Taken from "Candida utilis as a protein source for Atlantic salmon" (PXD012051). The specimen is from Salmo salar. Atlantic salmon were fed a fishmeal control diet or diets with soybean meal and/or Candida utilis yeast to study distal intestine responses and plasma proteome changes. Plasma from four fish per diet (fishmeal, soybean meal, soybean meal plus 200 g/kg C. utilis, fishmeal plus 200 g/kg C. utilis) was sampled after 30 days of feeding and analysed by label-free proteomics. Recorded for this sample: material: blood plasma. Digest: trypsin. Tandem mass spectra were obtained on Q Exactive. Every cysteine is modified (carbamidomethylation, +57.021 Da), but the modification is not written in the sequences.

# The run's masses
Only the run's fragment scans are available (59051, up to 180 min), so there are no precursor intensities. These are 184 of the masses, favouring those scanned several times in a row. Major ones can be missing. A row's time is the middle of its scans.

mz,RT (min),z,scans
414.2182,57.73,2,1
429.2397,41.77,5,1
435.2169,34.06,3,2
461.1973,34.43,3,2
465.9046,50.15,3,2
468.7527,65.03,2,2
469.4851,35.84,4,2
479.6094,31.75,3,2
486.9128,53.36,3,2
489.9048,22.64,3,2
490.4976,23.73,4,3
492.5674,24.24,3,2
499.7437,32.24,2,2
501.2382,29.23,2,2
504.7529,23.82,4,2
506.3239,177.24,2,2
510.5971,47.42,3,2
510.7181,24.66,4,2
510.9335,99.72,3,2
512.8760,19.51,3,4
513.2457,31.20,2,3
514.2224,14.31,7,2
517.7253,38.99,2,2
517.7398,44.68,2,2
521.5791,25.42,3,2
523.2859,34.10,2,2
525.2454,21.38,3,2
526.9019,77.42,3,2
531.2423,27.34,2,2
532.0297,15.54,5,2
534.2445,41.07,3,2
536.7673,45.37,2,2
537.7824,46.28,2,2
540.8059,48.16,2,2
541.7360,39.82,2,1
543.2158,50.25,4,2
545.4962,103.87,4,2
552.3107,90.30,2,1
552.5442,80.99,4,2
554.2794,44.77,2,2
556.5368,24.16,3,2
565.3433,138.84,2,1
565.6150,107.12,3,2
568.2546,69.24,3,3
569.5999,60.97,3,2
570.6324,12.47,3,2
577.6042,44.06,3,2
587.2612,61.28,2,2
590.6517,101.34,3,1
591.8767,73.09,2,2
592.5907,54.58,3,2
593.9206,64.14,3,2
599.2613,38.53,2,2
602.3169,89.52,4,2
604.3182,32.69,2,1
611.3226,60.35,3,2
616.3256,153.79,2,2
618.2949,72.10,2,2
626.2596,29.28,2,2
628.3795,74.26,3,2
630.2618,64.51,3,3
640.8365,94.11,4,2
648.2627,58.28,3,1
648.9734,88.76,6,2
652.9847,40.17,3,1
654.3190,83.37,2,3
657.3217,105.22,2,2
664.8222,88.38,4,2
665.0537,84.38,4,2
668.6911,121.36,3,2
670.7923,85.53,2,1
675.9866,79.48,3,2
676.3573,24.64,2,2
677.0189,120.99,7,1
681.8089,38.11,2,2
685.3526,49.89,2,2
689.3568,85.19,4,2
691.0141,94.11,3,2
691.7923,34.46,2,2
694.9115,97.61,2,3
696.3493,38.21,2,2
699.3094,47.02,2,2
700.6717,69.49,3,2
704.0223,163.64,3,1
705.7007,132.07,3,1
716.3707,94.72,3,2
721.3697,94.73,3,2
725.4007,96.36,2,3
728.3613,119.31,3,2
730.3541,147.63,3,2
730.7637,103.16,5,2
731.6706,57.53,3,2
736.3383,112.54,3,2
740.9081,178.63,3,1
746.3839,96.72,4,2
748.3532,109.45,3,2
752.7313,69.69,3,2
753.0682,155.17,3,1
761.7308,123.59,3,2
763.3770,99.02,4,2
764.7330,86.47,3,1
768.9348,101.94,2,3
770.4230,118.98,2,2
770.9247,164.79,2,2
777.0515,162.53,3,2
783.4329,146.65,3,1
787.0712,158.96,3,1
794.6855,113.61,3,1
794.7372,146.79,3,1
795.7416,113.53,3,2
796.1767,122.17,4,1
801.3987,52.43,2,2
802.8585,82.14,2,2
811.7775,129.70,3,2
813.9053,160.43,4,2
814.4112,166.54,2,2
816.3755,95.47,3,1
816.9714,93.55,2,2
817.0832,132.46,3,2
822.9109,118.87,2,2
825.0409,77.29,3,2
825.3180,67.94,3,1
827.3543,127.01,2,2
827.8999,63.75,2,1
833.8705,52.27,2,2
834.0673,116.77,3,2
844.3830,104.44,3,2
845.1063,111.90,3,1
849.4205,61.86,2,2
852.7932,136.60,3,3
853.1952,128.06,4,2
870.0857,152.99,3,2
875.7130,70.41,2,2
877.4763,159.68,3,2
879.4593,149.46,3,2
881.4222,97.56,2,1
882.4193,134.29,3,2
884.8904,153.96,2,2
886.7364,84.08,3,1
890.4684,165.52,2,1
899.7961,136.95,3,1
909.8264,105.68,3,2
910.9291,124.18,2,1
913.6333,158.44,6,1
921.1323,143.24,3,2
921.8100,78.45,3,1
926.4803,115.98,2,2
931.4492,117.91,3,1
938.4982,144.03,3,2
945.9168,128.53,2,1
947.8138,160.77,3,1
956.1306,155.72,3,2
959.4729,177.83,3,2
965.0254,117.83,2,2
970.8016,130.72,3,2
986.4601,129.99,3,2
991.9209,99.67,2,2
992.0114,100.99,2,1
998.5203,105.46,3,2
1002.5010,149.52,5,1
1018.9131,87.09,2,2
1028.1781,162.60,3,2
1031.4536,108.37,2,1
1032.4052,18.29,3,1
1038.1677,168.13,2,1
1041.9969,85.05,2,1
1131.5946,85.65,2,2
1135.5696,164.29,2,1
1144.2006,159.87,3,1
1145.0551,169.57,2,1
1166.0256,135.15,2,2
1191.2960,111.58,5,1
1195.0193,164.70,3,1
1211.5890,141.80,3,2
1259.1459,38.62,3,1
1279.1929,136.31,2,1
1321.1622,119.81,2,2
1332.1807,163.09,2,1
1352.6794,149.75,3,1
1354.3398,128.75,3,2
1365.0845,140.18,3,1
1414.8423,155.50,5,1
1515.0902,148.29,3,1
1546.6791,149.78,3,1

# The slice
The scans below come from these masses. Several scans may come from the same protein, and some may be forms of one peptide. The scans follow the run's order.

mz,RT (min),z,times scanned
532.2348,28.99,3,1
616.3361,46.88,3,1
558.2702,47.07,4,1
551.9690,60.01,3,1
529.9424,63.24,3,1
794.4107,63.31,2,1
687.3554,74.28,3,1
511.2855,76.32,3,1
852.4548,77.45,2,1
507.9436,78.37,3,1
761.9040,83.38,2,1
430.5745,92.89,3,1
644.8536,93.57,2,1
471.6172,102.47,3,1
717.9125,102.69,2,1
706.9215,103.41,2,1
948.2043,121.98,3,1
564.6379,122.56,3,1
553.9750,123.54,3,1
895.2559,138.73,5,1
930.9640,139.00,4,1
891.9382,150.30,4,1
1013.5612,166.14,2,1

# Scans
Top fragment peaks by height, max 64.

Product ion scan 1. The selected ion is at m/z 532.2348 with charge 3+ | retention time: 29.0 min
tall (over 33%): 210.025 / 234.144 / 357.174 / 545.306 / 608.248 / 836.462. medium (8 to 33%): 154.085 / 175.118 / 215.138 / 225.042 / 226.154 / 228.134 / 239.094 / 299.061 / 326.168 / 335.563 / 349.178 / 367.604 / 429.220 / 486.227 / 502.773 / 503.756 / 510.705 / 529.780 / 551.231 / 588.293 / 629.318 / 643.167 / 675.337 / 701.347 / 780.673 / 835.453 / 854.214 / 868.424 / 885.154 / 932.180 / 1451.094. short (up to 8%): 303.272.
Call: INELEGNSEGSDDSK picked at isotope +1 0.90
From: Leucine-rich repeat-containing protein DDB_G0290503 isoform X1 (LOC106569441, A0ABM3CUI0)
Annotated peaks: 234.144 (y2), 349.178 (y3), 551.231 (y5), 608.248 (y6), 228.134 (b2), 357.174 (b3)

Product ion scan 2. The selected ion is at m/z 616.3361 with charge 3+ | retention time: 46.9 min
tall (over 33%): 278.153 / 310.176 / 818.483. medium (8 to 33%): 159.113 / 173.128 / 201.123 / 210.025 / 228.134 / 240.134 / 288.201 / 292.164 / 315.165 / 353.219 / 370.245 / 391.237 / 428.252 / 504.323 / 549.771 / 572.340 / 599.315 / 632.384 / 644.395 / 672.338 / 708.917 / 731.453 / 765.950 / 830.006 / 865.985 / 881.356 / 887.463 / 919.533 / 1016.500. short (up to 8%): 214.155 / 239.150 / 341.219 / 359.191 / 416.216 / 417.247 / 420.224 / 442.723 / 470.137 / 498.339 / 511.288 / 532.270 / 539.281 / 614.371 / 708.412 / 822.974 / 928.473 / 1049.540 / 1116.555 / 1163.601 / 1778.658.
Call: KQLKGEDETSVQLIMK 0.99
From: Leucine-rich repeat-containing protein DDB_G0290503 isoform X1 (LOC106569441, A0ABM3CUI0)
Annotated peaks: 278.153 (y2), 391.237 (y3), 504.323 (y4), 632.384 (y5), 731.453 (y6), 818.483 (y7), 919.533 (y8), 1163.601 (y10), 370.245 (b3), 498.339 (b4), 928.473 (b8), 1116.555 (b10), 672.338 (b12²⁺), 239.150 (b2-H2O), 240.134 (b2-NH3), 353.219 (b3-NH3), 549.771 (b10-H2O²⁺), 599.315 (b11-H2O²⁺), 315.165 (KGE internal), 341.219 (VQL internal), 416.216 (TSVQ internal), 428.252 (LKGE internal)

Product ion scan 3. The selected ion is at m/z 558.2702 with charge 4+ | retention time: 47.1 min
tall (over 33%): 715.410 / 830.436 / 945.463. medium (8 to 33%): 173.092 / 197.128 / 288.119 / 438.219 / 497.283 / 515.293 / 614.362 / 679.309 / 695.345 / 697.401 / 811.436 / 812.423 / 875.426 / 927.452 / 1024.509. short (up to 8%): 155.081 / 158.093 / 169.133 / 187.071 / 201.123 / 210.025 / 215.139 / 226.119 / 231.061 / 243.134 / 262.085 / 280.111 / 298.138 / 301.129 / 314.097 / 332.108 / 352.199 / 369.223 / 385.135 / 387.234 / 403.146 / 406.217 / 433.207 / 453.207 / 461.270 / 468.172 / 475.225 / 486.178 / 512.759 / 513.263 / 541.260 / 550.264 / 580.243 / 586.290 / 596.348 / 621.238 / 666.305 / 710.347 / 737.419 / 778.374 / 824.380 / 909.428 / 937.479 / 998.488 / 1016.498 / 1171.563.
Call: QLKENNATCFSLENKYDR 0.90
From: Leucine-rich repeat-containing protein DDB_G0290503 isoform X1 (LOC106569441, A0ABM3CUI0)
Annotated peaks: 453.207 (y3), 695.345 (y5), 824.380 (y6), 937.479 (y7), 1024.509 (y8), 512.759 (y8²⁺), 1171.563 (y9), 586.290 (y9²⁺), 666.305 (y10²⁺), 158.093 (y1-NH3), 710.347 (b6-NH3), 513.263 (y8²⁺ iso1)

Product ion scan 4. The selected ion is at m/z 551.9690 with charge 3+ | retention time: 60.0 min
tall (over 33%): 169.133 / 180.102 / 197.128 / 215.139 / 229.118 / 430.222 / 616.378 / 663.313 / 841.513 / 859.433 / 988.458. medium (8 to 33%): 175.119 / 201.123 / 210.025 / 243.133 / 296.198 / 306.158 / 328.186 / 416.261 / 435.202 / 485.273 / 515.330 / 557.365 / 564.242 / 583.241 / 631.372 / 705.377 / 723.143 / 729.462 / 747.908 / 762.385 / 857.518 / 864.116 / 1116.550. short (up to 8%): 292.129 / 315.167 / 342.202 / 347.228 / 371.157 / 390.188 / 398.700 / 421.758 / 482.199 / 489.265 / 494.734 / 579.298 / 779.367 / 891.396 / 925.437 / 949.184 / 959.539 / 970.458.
Call: HSQETLTQITVLQR 0.99
From: Leucine-rich repeat-containing protein DDB_G0290503 isoform X1 (LOC106569441, A0ABM3CUI0)
Annotated peaks: 175.119 (y1), 416.261 (y3), 515.330 (y4), 616.378 (y5), 729.462 (y6), 857.518 (y7), 482.199 (b4), 583.241 (b5), 292.129 (b5²⁺), 925.437 (b8), 779.367 (b7-H2O), 390.188 (b7-H2O²⁺)

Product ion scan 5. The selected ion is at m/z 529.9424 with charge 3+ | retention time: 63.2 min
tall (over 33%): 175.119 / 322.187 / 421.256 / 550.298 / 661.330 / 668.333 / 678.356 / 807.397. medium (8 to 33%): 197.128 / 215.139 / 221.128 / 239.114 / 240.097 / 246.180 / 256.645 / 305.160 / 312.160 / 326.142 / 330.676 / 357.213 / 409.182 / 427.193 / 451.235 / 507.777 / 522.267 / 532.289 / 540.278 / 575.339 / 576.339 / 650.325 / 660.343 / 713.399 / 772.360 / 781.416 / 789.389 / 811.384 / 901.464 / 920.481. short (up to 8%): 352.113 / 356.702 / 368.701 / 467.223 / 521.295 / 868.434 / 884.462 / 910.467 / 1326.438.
Call: TSHTIQLEQEVFR 0.99
From: Leucine-rich repeat-containing protein DDB_G0290503 isoform X1 (LOC106569441, A0ABM3CUI0)
Annotated peaks: 175.119 (y1), 322.187 (y2), 421.256 (y3), 550.298 (y4), 678.356 (y5), 807.397 (y6), 920.481 (y7), 326.142 (b3), 427.193 (b4), 540.278 (b5), 668.333 (b6), 781.416 (b7), 910.467 (b8), 305.160 (y2-NH3), 532.289 (y4-H2O), 660.343 (y5-H2O), 661.330 (y5-NH3), 330.676 (y5-H2O²⁺), 789.389 (y6-H2O), 409.182 (b4-H2O), 522.267 (b5-H2O), 650.325 (b6-H2O), 197.128 (TI-H2O internal), 215.139 (TI internal), 239.114 (HT internal)

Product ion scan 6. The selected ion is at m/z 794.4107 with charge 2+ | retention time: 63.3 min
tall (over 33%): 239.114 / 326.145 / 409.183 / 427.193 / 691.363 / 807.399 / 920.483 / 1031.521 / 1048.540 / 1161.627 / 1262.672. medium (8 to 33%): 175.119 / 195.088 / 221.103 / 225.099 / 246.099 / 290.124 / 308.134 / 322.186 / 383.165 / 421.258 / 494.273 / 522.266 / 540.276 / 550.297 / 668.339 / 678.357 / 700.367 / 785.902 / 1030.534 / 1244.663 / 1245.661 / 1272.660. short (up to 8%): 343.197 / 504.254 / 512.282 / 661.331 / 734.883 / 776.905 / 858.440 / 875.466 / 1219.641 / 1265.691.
Same neutral mass as scan 5, in a different charge state and at about the same time. Shared peaks include scan 5's b6, y1, y2, y3, y4, y5, y6 and y7.
Call: TSHTIQLEQEVFR 0.99
From: Leucine-rich repeat-containing protein DDB_G0290503 isoform X1 (LOC106569441, A0ABM3CUI0)
Annotated peaks: 175.119 (y1), 322.186 (y2), 421.258 (y3), 550.297 (y4), 678.357 (y5), 807.399 (y6), 920.483 (y7), 1048.540 (y8), 1161.627 (y9), 1262.672 (y10), 700.367 (y11²⁺), 326.145 (b3), 427.193 (b4), 540.276 (b5), 668.339 (b6), 661.331 (y5-NH3), 1030.534 (y8-H2O), 1031.521 (y8-NH3), 1244.663 (y10-H2O), 691.363 (y11-H2O²⁺), 734.883 (y12-H2O²⁺), 308.134 (b3-H2O), 409.183 (b4-H2O), 522.266 (b5-H2O), 512.282 (a5), 785.902 (precursor-NH3²⁺), 221.103 (HT-H2O internal), 225.099 (SH internal), 239.114 (HT internal), 343.197 (TIQ internal), 1245.661 (y10-H2O iso1)

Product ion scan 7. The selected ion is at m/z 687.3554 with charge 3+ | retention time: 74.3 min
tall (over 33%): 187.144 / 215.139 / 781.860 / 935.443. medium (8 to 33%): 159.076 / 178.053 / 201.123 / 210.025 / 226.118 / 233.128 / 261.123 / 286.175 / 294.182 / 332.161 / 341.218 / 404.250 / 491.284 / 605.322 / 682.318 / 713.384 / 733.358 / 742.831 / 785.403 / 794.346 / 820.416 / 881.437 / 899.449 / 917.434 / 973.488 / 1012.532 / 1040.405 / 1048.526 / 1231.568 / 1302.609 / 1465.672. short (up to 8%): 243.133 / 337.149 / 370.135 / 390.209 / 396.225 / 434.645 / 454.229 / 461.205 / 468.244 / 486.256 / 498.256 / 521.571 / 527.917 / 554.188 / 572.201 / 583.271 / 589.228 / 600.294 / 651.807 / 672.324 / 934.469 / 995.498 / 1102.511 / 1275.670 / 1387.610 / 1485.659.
Call: GELEDKINLLN(+0.98)SQNSGISK 0.99
From: Leucine-rich repeat-containing protein DDB_G0290503 isoform X1 (LOC106569441, A0ABM3CUI0)
Annotated peaks: 404.250 (y4), 491.284 (y5), 605.322 (y6), 820.416 (y8), 935.443 (y9), 1048.526 (y10), 672.324 (b6), 785.403 (b7), 899.449 (b8), 1012.532 (b9), 917.434 (y9-H2O), 881.437 (b8-H2O), 995.498 (b9-NH3), 498.256 (b9-NH3²⁺), 159.076 (a2), 341.218 (INL internal), 486.256 (LEDK internal)

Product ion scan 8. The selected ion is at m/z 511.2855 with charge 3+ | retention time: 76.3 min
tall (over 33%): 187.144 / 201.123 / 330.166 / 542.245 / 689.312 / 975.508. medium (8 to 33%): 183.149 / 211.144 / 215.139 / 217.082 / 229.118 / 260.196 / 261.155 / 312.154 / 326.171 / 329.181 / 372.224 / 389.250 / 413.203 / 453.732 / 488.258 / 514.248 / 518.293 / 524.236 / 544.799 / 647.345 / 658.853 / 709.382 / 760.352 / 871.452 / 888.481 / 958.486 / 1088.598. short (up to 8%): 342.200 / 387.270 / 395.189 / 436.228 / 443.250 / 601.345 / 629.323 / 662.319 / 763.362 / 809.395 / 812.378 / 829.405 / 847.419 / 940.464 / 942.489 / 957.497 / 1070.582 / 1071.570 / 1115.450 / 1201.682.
Call: ITDLLSQLEEKNK picked at isotope +1 0.99
From: Leucine-rich repeat-containing protein DDB_G0290503 isoform X1 (LOC106569441, A0ABM3CUI0)
Annotated peaks: 261.155 (y2), 389.250 (y3), 518.293 (y4), 647.345 (y5), 888.481 (y7), 975.508 (y8), 488.258 (y8²⁺), 1088.598 (y9), 544.799 (y9²⁺), 1201.682 (y10), 601.345 (y10²⁺), 658.853 (y11²⁺), 709.382 (y12²⁺), 215.139 (b2), 330.166 (b3), 443.250 (b4), 372.224 (y3-NH3), 629.323 (y5-H2O), 871.452 (y7-NH3), 436.228 (y7-NH3²⁺), 957.497 (y8-H2O), 958.486 (y8-NH3), 1070.582 (y9-H2O), 1071.570 (y9-NH3), 312.154 (b3-H2O), 187.144 (a2), 201.123 (LS internal), 217.082 (TD internal), 229.118 (DL internal), 329.181 (LSQ internal), 342.200 (DLL internal)

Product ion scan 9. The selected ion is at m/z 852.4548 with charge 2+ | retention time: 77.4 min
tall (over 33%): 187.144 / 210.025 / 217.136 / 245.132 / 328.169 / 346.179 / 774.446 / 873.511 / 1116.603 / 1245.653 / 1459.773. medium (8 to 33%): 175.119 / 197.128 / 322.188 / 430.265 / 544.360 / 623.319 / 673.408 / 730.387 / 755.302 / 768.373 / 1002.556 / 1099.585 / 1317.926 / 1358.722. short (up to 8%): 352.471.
Call: MITLENEVTELQKR 0.99
From: Leucine-rich repeat-containing protein DDB_G0290503 isoform X1 (LOC106569441, A0ABM3CUI0)
Annotated peaks: 175.119 (y1), 544.360 (y4), 673.408 (y5), 774.446 (y6), 873.511 (y7), 1002.556 (y8), 1116.603 (y9), 1245.653 (y10), 623.319 (y10²⁺), 1358.722 (y11), 1459.773 (y12), 730.387 (y12²⁺), 245.132 (b2), 346.179 (b3), 1099.585 (y9-NH3), 328.169 (b3-H2O), 217.136 (a2)

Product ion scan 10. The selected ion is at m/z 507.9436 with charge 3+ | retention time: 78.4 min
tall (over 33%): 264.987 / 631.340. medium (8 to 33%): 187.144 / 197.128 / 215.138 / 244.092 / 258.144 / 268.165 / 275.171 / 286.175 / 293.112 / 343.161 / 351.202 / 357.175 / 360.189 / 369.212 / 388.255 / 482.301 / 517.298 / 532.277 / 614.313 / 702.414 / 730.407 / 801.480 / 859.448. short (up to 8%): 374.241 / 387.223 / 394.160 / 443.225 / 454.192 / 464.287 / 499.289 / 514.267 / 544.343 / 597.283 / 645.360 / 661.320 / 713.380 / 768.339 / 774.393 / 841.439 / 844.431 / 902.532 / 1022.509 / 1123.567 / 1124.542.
Call: ITALTYEVNELQK 0.99
From: Leucine-rich repeat-containing protein DDB_G0290503 isoform X1 (LOC106569441, A0ABM3CUI0)
Annotated peaks: 275.171 (y2), 388.255 (y3), 517.298 (y4), 631.340 (y5), 730.407 (y6), 859.448 (y7), 1022.509 (y8), 1123.567 (y9), 215.138 (b2), 286.175 (b3), 258.144 (y2-NH3), 499.289 (y4-H2O), 614.313 (y5-NH3), 713.380 (y6-NH3), 841.439 (y7-H2O), 197.128 (b2-H2O), 268.165 (b3-H2O), 482.301 (b5-H2O), 645.360 (b6-H2O), 187.144 (a2), 244.092 (NE internal), 293.112 (YE internal), 343.161 (EVN internal), 357.175 (NEL internal), 387.223 (TALT internal), 394.160 (TYE internal)

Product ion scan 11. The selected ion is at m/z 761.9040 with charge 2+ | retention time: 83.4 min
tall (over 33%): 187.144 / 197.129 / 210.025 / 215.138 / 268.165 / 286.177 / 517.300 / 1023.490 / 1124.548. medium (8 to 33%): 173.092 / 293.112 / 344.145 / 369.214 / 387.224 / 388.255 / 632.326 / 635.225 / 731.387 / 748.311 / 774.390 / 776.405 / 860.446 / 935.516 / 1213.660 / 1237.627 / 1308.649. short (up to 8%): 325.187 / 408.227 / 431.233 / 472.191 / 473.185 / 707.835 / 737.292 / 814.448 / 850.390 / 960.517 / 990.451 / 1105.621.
Compared with scan 10, the neutral mass is about 0.98 Da heavier. Shared peaks include that scan's b2, b3, y3 and y4. Moved by the same mass: that scan's y5 to 632.326, y6 to 731.387, y7 to 860.446, y8 to 1023.490, y9 to 1124.548.
Call: ITALTYEVN(+0.98)ELQK 0.98
From: Leucine-rich repeat-containing protein DDB_G0290503 isoform X1 (LOC106569441, A0ABM3CUI0)
Annotated peaks: 388.255 (y3), 517.300 (y4), 632.326 (y5), 731.387 (y6), 860.446 (y7), 1023.490 (y8), 1124.548 (y9), 1237.627 (y10), 1308.649 (y11), 215.138 (b2), 286.177 (b3), 197.129 (b2-H2O), 268.165 (b3-H2O), 774.390 (b7-H2O), 187.144 (a2), 173.092 (TA internal), 293.112 (YE internal), 344.145 (EVN(+0.98) internal), 387.224 (TALT internal), 473.185 (EVN(+0.98)E internal)

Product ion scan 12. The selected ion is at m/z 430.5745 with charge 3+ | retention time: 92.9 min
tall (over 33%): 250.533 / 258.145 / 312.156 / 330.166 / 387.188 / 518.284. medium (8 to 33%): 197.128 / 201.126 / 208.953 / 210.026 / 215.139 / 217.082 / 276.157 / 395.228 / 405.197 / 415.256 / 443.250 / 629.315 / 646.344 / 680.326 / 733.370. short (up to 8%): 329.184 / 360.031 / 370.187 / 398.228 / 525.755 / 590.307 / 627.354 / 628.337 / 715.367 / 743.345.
Call: ITDLLSQLEEK picked at isotope +1 0.99
From: Leucine-rich repeat-containing protein DDB_G0290503 isoform X1 (LOC106569441, A0ABM3CUI0)
Annotated peaks: 276.157 (y2), 405.197 (y3), 518.284 (y4), 646.344 (y5), 733.370 (y6), 215.139 (b2), 330.166 (b3), 443.250 (b4), 258.145 (y2-H2O), 387.188 (y3-H2O), 628.337 (y5-H2O), 629.315 (y5-NH3), 715.367 (y6-H2O), 197.128 (b2-H2O), 312.156 (b3-H2O), 415.256 (a4), 201.126 (LS internal), 217.082 (TD internal), 329.184 (LSQ internal)

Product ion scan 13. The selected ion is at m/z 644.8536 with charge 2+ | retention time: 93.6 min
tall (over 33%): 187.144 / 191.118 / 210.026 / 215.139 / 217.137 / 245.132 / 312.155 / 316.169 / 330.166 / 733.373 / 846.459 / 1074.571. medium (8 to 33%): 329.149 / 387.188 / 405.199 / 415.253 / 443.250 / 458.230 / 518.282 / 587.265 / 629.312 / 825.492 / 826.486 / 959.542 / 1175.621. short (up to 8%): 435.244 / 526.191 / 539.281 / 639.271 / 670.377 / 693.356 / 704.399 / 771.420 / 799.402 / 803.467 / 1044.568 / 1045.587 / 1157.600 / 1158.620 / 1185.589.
Call: ITDLLSQLEEK 0.99
From: Leucine-rich repeat-containing protein DDB_G0290503 isoform X1 (LOC106569441, A0ABM3CUI0)
Annotated peaks: 405.199 (y3), 518.282 (y4), 733.373 (y6), 846.459 (y7), 959.542 (y8), 1074.571 (y9), 1175.621 (y10), 215.139 (b2), 330.166 (b3), 443.250 (b4), 771.420 (b7), 387.188 (y3-H2O), 629.312 (y5-NH3), 1157.600 (y10-H2O), 312.155 (b3-H2O), 187.144 (a2), 415.253 (a4)

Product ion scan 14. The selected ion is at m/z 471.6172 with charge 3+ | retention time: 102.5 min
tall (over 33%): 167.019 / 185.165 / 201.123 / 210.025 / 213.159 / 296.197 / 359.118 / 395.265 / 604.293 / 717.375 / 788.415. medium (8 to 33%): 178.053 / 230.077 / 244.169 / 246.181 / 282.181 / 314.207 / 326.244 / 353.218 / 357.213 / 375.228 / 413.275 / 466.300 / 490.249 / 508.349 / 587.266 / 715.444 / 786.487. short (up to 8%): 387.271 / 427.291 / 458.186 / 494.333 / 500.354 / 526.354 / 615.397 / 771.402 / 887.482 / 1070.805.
Call: LVLSIVALNDEVK 0.99
From: Leucine-rich repeat-containing protein DDB_G0290503 isoform X1 (LOC106569441, A0ABM3CUI0)
Annotated peaks: 246.181 (y2), 490.249 (y4), 604.293 (y5), 717.375 (y6), 788.415 (y7), 887.482 (y8), 213.159 (b2), 326.244 (b3), 413.275 (b4), 526.354 (b5), 357.213 (y3-H2O), 587.266 (y5-NH3), 395.265 (b4-H2O), 508.349 (b5-H2O), 185.165 (a2), 201.123 (LS internal), 230.077 (ND internal), 296.197 (LSI-H2O internal), 314.207 (LSI internal), 359.118 (NDE internal), 458.186 (NDEV internal)

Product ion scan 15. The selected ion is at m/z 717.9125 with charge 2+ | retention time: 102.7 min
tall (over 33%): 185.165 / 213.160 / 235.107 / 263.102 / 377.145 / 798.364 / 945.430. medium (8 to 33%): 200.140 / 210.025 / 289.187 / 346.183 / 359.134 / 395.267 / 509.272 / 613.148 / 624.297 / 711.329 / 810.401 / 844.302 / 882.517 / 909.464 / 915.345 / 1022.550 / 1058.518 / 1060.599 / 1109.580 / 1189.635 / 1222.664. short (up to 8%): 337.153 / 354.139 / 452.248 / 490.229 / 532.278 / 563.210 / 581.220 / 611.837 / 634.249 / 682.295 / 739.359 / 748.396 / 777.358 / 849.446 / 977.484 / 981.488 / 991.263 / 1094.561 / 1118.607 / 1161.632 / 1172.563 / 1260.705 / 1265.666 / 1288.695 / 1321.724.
Compared with scan 14, the neutral mass is about 21.98 Da heavier. Recurring here: scan 14's b2. Moved by the same mass: that scan's y6 to 739.359, y7 to 810.401, y8 to 909.464.
Call: LVLSIVALNDEVK with a sodium ion in place of a proton (+21.982 Da) (unlocalised) 0.90
From: Leucine-rich repeat-containing protein DDB_G0290503 isoform X1 (LOC106569441, A0ABM3CUI0)
Annotated peaks: 739.359 (y6), 810.401 (y7), 909.464 (y8), 1022.550 (y9), 1109.580 (y10), 1222.664 (y11), 611.837 (y11²⁺), 1321.724 (y12), 213.160 (b2), 1060.599 (b10), 1189.635 (b11), 395.267 (b4-H2O), 185.165 (a2)

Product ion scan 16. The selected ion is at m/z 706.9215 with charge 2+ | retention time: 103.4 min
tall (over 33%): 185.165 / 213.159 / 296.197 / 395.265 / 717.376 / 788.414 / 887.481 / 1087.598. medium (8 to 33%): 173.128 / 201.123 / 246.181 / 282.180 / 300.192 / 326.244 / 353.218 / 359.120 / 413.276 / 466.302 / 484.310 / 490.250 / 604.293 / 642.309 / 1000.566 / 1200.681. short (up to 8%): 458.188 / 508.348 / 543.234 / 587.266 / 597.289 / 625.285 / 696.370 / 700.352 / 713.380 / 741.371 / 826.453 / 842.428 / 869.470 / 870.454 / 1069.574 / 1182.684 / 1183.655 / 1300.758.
Same neutral mass as scan 14, in a different charge state. The peaks in common include that scan's b3, b4, y2, y4, y5, y6, y7 and y8.
Call: LVLSIVALNDEVK 0.99
From: Leucine-rich repeat-containing protein DDB_G0290503 isoform X1 (LOC106569441, A0ABM3CUI0)
Annotated peaks: 246.181 (y2), 490.250 (y4), 604.293 (y5), 717.376 (y6), 788.414 (y7), 887.481 (y8), 1000.566 (y9), 1087.598 (y10), 1200.681 (y11), 213.159 (b2), 326.244 (b3), 413.276 (b4), 587.266 (y5-NH3), 700.352 (y6-NH3), 869.470 (y8-H2O), 870.454 (y8-NH3), 1183.655 (y11-NH3), 395.265 (b4-H2O), 508.348 (b5-H2O), 185.165 (a2), 173.128 (LS-CO internal), 201.123 (LS internal), 282.180 (VLS-H2O internal), 300.192 (VLS internal), 359.120 (NDE internal), 458.188 (NDEV internal)

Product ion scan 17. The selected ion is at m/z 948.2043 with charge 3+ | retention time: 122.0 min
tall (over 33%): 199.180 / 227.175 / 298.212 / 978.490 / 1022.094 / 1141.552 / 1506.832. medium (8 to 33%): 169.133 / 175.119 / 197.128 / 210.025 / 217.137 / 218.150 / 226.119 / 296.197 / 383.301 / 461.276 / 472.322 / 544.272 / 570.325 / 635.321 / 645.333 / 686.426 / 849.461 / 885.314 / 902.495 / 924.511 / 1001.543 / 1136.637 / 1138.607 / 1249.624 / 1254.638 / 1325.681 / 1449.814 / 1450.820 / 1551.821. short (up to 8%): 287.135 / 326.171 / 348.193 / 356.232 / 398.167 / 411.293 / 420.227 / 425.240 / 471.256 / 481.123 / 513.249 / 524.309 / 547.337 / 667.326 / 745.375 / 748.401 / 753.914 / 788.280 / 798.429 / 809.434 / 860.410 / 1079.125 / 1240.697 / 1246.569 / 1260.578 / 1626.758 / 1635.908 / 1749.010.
Call: DIKNVDLPVVLQGPITHVTDVDAILR picked at isotope +2 0.80 / DIKNVDLPVVLQ(+0.98)GPITHVTDVDAILR picked at isotope +1 0.10
From: Leucine-rich repeat-containing protein DDB_G0290503 isoform X1 (LOC106569441, A0ABM3CUI0)
Annotated peaks (top candidate): 175.119 (y1), 472.322 (y4), 686.426 (y6), 902.495 (y8), 1001.543 (y9), 1138.607 (y10), 1449.814 (y13), 1506.832 (y14), 753.914 (y14²⁺), 1022.094 (y19²⁺), 471.256 (b4), 570.325 (b5), 798.429 (b7), 809.434 (y15-NH3²⁺), 296.197 (PVV internal), 298.212 (AIL internal), 326.171 (DLP internal), 356.232 (IKN internal), 425.240 (VDLP internal), 1450.820 (y13 iso1)

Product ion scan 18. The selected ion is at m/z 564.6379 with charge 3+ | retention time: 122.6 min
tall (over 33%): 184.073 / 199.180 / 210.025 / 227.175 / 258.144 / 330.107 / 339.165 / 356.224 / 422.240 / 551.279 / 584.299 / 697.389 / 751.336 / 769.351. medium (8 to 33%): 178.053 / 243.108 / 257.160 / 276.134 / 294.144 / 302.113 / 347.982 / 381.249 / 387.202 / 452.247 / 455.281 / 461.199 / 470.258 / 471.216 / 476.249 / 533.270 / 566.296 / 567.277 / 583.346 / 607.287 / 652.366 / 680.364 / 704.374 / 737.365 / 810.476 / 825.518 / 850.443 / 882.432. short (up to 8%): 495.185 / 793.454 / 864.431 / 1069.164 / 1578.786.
Call: IIEVQNLIW(+31.99)EFQK 0.90
From: Leucine-rich repeat-containing protein DDB_G0290503 isoform X1 (LOC106569441, A0ABM3CUI0)
Annotated peaks: 422.240 (y3), 551.279 (y4), 769.351 (y5), 882.432 (y6), 1578.786 (y12), 227.175 (b2), 356.224 (b3), 455.281 (b4), 583.346 (b5), 697.389 (b6), 810.476 (b7), 257.160 (y2-H2O), 258.144 (y2-NH3), 533.270 (y4-H2O), 751.336 (y5-H2O), 864.431 (y6-H2O), 680.364 (b6-NH3), 793.454 (b7-NH3), 199.180 (a2), 243.108 (QN internal), 276.134 (FQ internal), 470.258 (IEVQ internal), 471.216 (EVQN internal), 495.185 (W(+31.99)EF internal)

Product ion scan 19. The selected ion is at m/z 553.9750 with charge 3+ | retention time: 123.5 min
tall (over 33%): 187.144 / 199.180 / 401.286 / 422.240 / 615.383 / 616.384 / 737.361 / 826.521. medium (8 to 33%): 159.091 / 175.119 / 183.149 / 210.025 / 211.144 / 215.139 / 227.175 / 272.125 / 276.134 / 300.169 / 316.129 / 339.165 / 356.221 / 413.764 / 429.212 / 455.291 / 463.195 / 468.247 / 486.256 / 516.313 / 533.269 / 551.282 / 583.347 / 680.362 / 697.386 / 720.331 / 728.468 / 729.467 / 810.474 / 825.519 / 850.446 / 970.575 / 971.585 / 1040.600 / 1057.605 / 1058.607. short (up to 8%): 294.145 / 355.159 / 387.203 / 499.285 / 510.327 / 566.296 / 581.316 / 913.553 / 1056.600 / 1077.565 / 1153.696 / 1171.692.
Against scan 18, the neutral mass is about 31.99 Da lighter. Shared peaks include that scan's b2, b3, b4, b5, b6, b7, y3 and y4. Moved by the same mass: that scan's y5 to 737.361, y6 to 850.446.
Call: IIEVQNLIWEFQK 0.99
From: Leucine-rich repeat-containing protein DDB_G0290503 isoform X1 (LOC106569441, A0ABM3CUI0)
Annotated peaks: 422.240 (y3), 551.282 (y4), 737.361 (y5), 850.446 (y6), 1077.565 (y8), 227.175 (b2), 356.221 (b3), 455.291 (b4), 583.347 (b5), 697.386 (b6), 810.474 (b7), 533.269 (y4-H2O), 720.331 (y5-NH3), 680.362 (b6-NH3), 199.180 (a2), 429.212 (IWE internal), 463.195 (WEF internal), 159.091 (imm. W)

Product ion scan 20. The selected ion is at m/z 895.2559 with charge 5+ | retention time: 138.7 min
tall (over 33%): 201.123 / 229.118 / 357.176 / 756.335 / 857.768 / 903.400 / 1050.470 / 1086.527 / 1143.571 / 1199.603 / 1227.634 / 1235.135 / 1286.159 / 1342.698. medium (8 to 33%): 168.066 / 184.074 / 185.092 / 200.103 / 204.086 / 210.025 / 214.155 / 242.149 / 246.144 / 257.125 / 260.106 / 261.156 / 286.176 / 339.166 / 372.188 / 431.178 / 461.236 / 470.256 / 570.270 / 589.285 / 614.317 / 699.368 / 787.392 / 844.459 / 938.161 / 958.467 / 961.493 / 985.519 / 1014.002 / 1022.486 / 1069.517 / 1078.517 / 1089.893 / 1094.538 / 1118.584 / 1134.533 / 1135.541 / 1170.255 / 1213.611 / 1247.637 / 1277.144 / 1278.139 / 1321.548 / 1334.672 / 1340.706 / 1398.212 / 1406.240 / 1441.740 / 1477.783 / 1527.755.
Call: DLQIQTTQQMQTTAAQITALLQQVQDKEDEIDRVQAENK picked at isotope +2 0.85
From: Leucine-rich repeat-containing protein DDB_G0290503 isoform X1 (LOC106569441, A0ABM3CUI0)
Annotated peaks: 261.156 (y2), 461.236 (y4), 589.285 (y5), 844.459 (y7), 787.392 (y13²⁺), 958.467 (y16²⁺), 1022.486 (y17²⁺), 1086.527 (y18²⁺), 1199.603 (y20²⁺), 1235.135 (y21²⁺), 1406.240 (y24²⁺), 1441.740 (y25²⁺), 961.493 (y25³⁺), 229.118 (b2), 357.176 (b3), 470.256 (b4), 699.368 (b6), 372.188 (y3-H2O), 1014.002 (y17-NH3²⁺), 1277.144 (y22-NH3²⁺), 339.166 (b3-H2O), 201.123 (a2), 286.176 (ITA internal)

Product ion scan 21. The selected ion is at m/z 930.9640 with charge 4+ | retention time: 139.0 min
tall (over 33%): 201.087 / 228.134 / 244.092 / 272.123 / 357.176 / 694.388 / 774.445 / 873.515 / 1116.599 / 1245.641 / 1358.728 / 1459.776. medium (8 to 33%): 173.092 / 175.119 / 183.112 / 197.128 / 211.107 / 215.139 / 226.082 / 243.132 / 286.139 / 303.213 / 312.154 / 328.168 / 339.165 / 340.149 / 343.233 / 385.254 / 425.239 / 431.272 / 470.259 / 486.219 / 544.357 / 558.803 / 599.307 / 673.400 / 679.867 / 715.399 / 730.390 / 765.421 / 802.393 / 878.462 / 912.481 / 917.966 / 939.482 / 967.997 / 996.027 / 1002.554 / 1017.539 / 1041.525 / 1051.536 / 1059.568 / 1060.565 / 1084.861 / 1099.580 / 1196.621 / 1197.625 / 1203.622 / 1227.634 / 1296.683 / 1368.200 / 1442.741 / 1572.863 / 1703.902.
Compared with scan 9, the neutral mass is about 2016.93 Da heavier. Recurring here: that scan's y6, y7, y8, y9, y10, y11, y12 and y12²⁺.
Call: INELEGNSEGSDDSKIVVMMITLENEVTELQKR 0.99
From: Leucine-rich repeat-containing protein DDB_G0290503 isoform X1 (LOC106569441, A0ABM3CUI0)
Annotated peaks: 175.119 (y1), 303.213 (y2), 431.272 (y3), 544.357 (y4), 673.400 (y5), 774.445 (y6), 873.515 (y7), 1002.554 (y8), 1116.599 (y9), 558.803 (y9²⁺), 1245.641 (y10), 1358.728 (y11), 679.867 (y11²⁺), 1459.776 (y12), 730.390 (y12²⁺), 1572.863 (y13), 1703.902 (y14), 917.966 (y15²⁺), 1368.200 (y24²⁺), 1041.525 (y28³⁺), 228.134 (b2), 357.176 (b3), 470.259 (b4), 599.307 (b5), 1099.580 (y9-NH3), 1227.634 (y10-H2O), 1442.741 (y12-NH3), 211.107 (b2-NH3), 339.165 (b3-H2O), 340.149 (b3-NH3), 197.128 (IT-H2O internal), 215.139 (IT internal), 226.082 (NE-H2O internal), 243.132 (EL internal), 244.092 (NE internal), 486.219 (NELE internal)

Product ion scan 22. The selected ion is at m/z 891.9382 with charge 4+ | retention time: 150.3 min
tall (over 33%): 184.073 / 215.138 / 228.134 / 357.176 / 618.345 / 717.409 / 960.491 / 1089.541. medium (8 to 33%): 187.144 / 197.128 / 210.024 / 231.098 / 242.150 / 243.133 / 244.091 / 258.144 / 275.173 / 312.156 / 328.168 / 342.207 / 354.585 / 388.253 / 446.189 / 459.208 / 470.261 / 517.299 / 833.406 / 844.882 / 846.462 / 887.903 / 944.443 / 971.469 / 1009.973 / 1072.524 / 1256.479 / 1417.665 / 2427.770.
Compared with scan 21, this peptide measures about 156.10 Da lighter. Shared peaks include scan 21's b2, b3 and b4. Moved by the same mass: scan 21's y3 to 275.173 (y2 here), y4 to 388.253 (y3 here), y5 to 517.299 (y4 here), y6 to 618.345 (y5 here), y7 to 717.409 (y6 here).
Call: INELEGNSEGSDDSKIVVMMITLENEVTELQK 0.90
From: Leucine-rich repeat-containing protein DDB_G0290503 isoform X1 (LOC106569441, A0ABM3CUI0)
Annotated peaks: 275.173 (y2), 388.253 (y3), 517.299 (y4), 618.345 (y5), 717.409 (y6), 846.462 (y7), 960.491 (y8), 1089.541 (y9), 228.134 (b2), 357.176 (b3), 470.261 (b4), 844.882 (b16²⁺), 258.144 (y2-NH3), 1072.524 (y9-NH3), 187.144 (IT-CO internal), 197.128 (IT-H2O internal), 215.138 (IT internal), 231.098 (TE internal), 242.150 (LQ internal), 243.133 (EL internal), 244.091 (NE internal), 446.189 (DDSK internal), 459.208 (EVTE internal)

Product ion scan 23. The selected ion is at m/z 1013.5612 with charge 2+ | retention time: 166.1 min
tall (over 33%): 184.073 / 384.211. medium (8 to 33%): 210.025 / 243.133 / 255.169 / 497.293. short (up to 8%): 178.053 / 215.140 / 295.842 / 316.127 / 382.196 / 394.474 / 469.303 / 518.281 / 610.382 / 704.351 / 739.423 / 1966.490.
Call: (+27.99)-ILEIIELQTQIWELEK 0.40
From: Leucine-rich repeat-containing protein DDB_G0290503 isoform X1 (LOC106569441, A0ABM3CUI0), if the peptide is right
Annotated peaks: 518.281 (y4), 704.351 (y5), 255.169 (b2), 384.211 (b3), 497.293 (b4), 610.382 (b5), 739.423 (b6), 469.303 (a4)

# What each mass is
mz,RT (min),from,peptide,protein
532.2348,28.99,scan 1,INELEGNSEGSDDSK picked at isotope +1,Leucine-rich repeat-containing protein DDB_G0290503 isoform X1 (A0ABM3CUI0)
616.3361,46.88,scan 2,KQLKGEDETSVQLIMK,Leucine-rich repeat-containing protein DDB_G0290503 isoform X1 (A0ABM3CUI0)
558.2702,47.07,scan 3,QLKENNATCFSLENKYDR,Leucine-rich repeat-containing protein DDB_G0290503 isoform X1 (A0ABM3CUI0)
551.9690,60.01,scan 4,HSQETLTQITVLQR,Leucine-rich repeat-containing protein DDB_G0290503 isoform X1 (A0ABM3CUI0)
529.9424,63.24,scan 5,TSHTIQLEQEVFR,Leucine-rich repeat-containing protein DDB_G0290503 isoform X1 (A0ABM3CUI0)
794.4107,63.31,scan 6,TSHTIQLEQEVFR,Leucine-rich repeat-containing protein DDB_G0290503 isoform X1 (A0ABM3CUI0)
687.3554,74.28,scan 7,GELEDKINLLN(+0.98)SQNSGISK,Leucine-rich repeat-containing protein DDB_G0290503 isoform X1 (A0ABM3CUI0)
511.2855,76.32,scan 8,ITDLLSQLEEKNK picked at isotope +1,Leucine-rich repeat-containing protein DDB_G0290503 isoform X1 (A0ABM3CUI0)
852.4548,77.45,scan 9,MITLENEVTELQKR,Leucine-rich repeat-containing protein DDB_G0290503 isoform X1 (A0ABM3CUI0)
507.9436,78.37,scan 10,ITALTYEVNELQK,Leucine-rich repeat-containing protein DDB_G0290503 isoform X1 (A0ABM3CUI0)
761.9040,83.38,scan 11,ITALTYEVN(+0.98)ELQK,Leucine-rich repeat-containing protein DDB_G0290503 isoform X1 (A0ABM3CUI0)
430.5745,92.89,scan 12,ITDLLSQLEEK picked at isotope +1,Leucine-rich repeat-containing protein DDB_G0290503 isoform X1 (A0ABM3CUI0)
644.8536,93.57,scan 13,ITDLLSQLEEK,Leucine-rich repeat-containing protein DDB_G0290503 isoform X1 (A0ABM3CUI0)
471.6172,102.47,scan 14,LVLSIVALNDEVK,Leucine-rich repeat-containing protein DDB_G0290503 isoform X1 (A0ABM3CUI0)
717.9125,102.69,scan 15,LVLSIVALNDEVK with a sodium ion in place of a proton (+21.982 Da) (unlocalised),Leucine-rich repeat-containing protein DDB_G0290503 isoform X1 (A0ABM3CUI0)
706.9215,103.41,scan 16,LVLSIVALNDEVK,Leucine-rich repeat-containing protein DDB_G0290503 isoform X1 (A0ABM3CUI0)
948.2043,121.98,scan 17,DIKNVDLPVVLQGPITHVTDVDAILR picked at isotope +2 (uncertain),Leucine-rich repeat-containing protein DDB_G0290503 isoform X1 (A0ABM3CUI0)
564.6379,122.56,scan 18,IIEVQNLIW(+31.99)EFQK,Leucine-rich repeat-containing protein DDB_G0290503 isoform X1 (A0ABM3CUI0)
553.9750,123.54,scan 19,IIEVQNLIWEFQK,Leucine-rich repeat-containing protein DDB_G0290503 isoform X1 (A0ABM3CUI0)
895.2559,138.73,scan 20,DLQIQTTQQMQTTAAQITALLQQVQDKEDEIDRVQAENK picked at isotope +2,Leucine-rich repeat-containing protein DDB_G0290503 isoform X1 (A0ABM3CUI0)
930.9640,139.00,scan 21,INELEGNSEGSDDSKIVVMMITLENEVTELQKR,Leucine-rich repeat-containing protein DDB_G0290503 isoform X1 (A0ABM3CUI0)
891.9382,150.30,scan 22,INELEGNSEGSDDSKIVVMMITLENEVTELQK,Leucine-rich repeat-containing protein DDB_G0290503 isoform X1 (A0ABM3CUI0)
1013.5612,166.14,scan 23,(+27.99)-ILEIIELQTQIWELEK (only a guess),"Leucine-rich repeat-containing protein DDB_G0290503 isoform X1 (A0ABM3CUI0), if the peptide is right"

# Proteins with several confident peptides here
- Scans 1, 2, 3, 4, 5, 6, 7, 8, 9, 10, 11, 12, 13, 14, 15, 16, 17, 18, 19, 20, 21 and 22: 16 peptides of Leucine-rich repeat-containing protein DDB_G0290503 isoform X1 (LOC106569441, A0ABM3CUI0). These scans cover residues 40-65, 103-115, 166-178, 189-201, 238-251, 257-289, 379-394, 404-442, 447-464, 467-498 and 547-559 of its 2322 residues. Scan 23 may belong here too.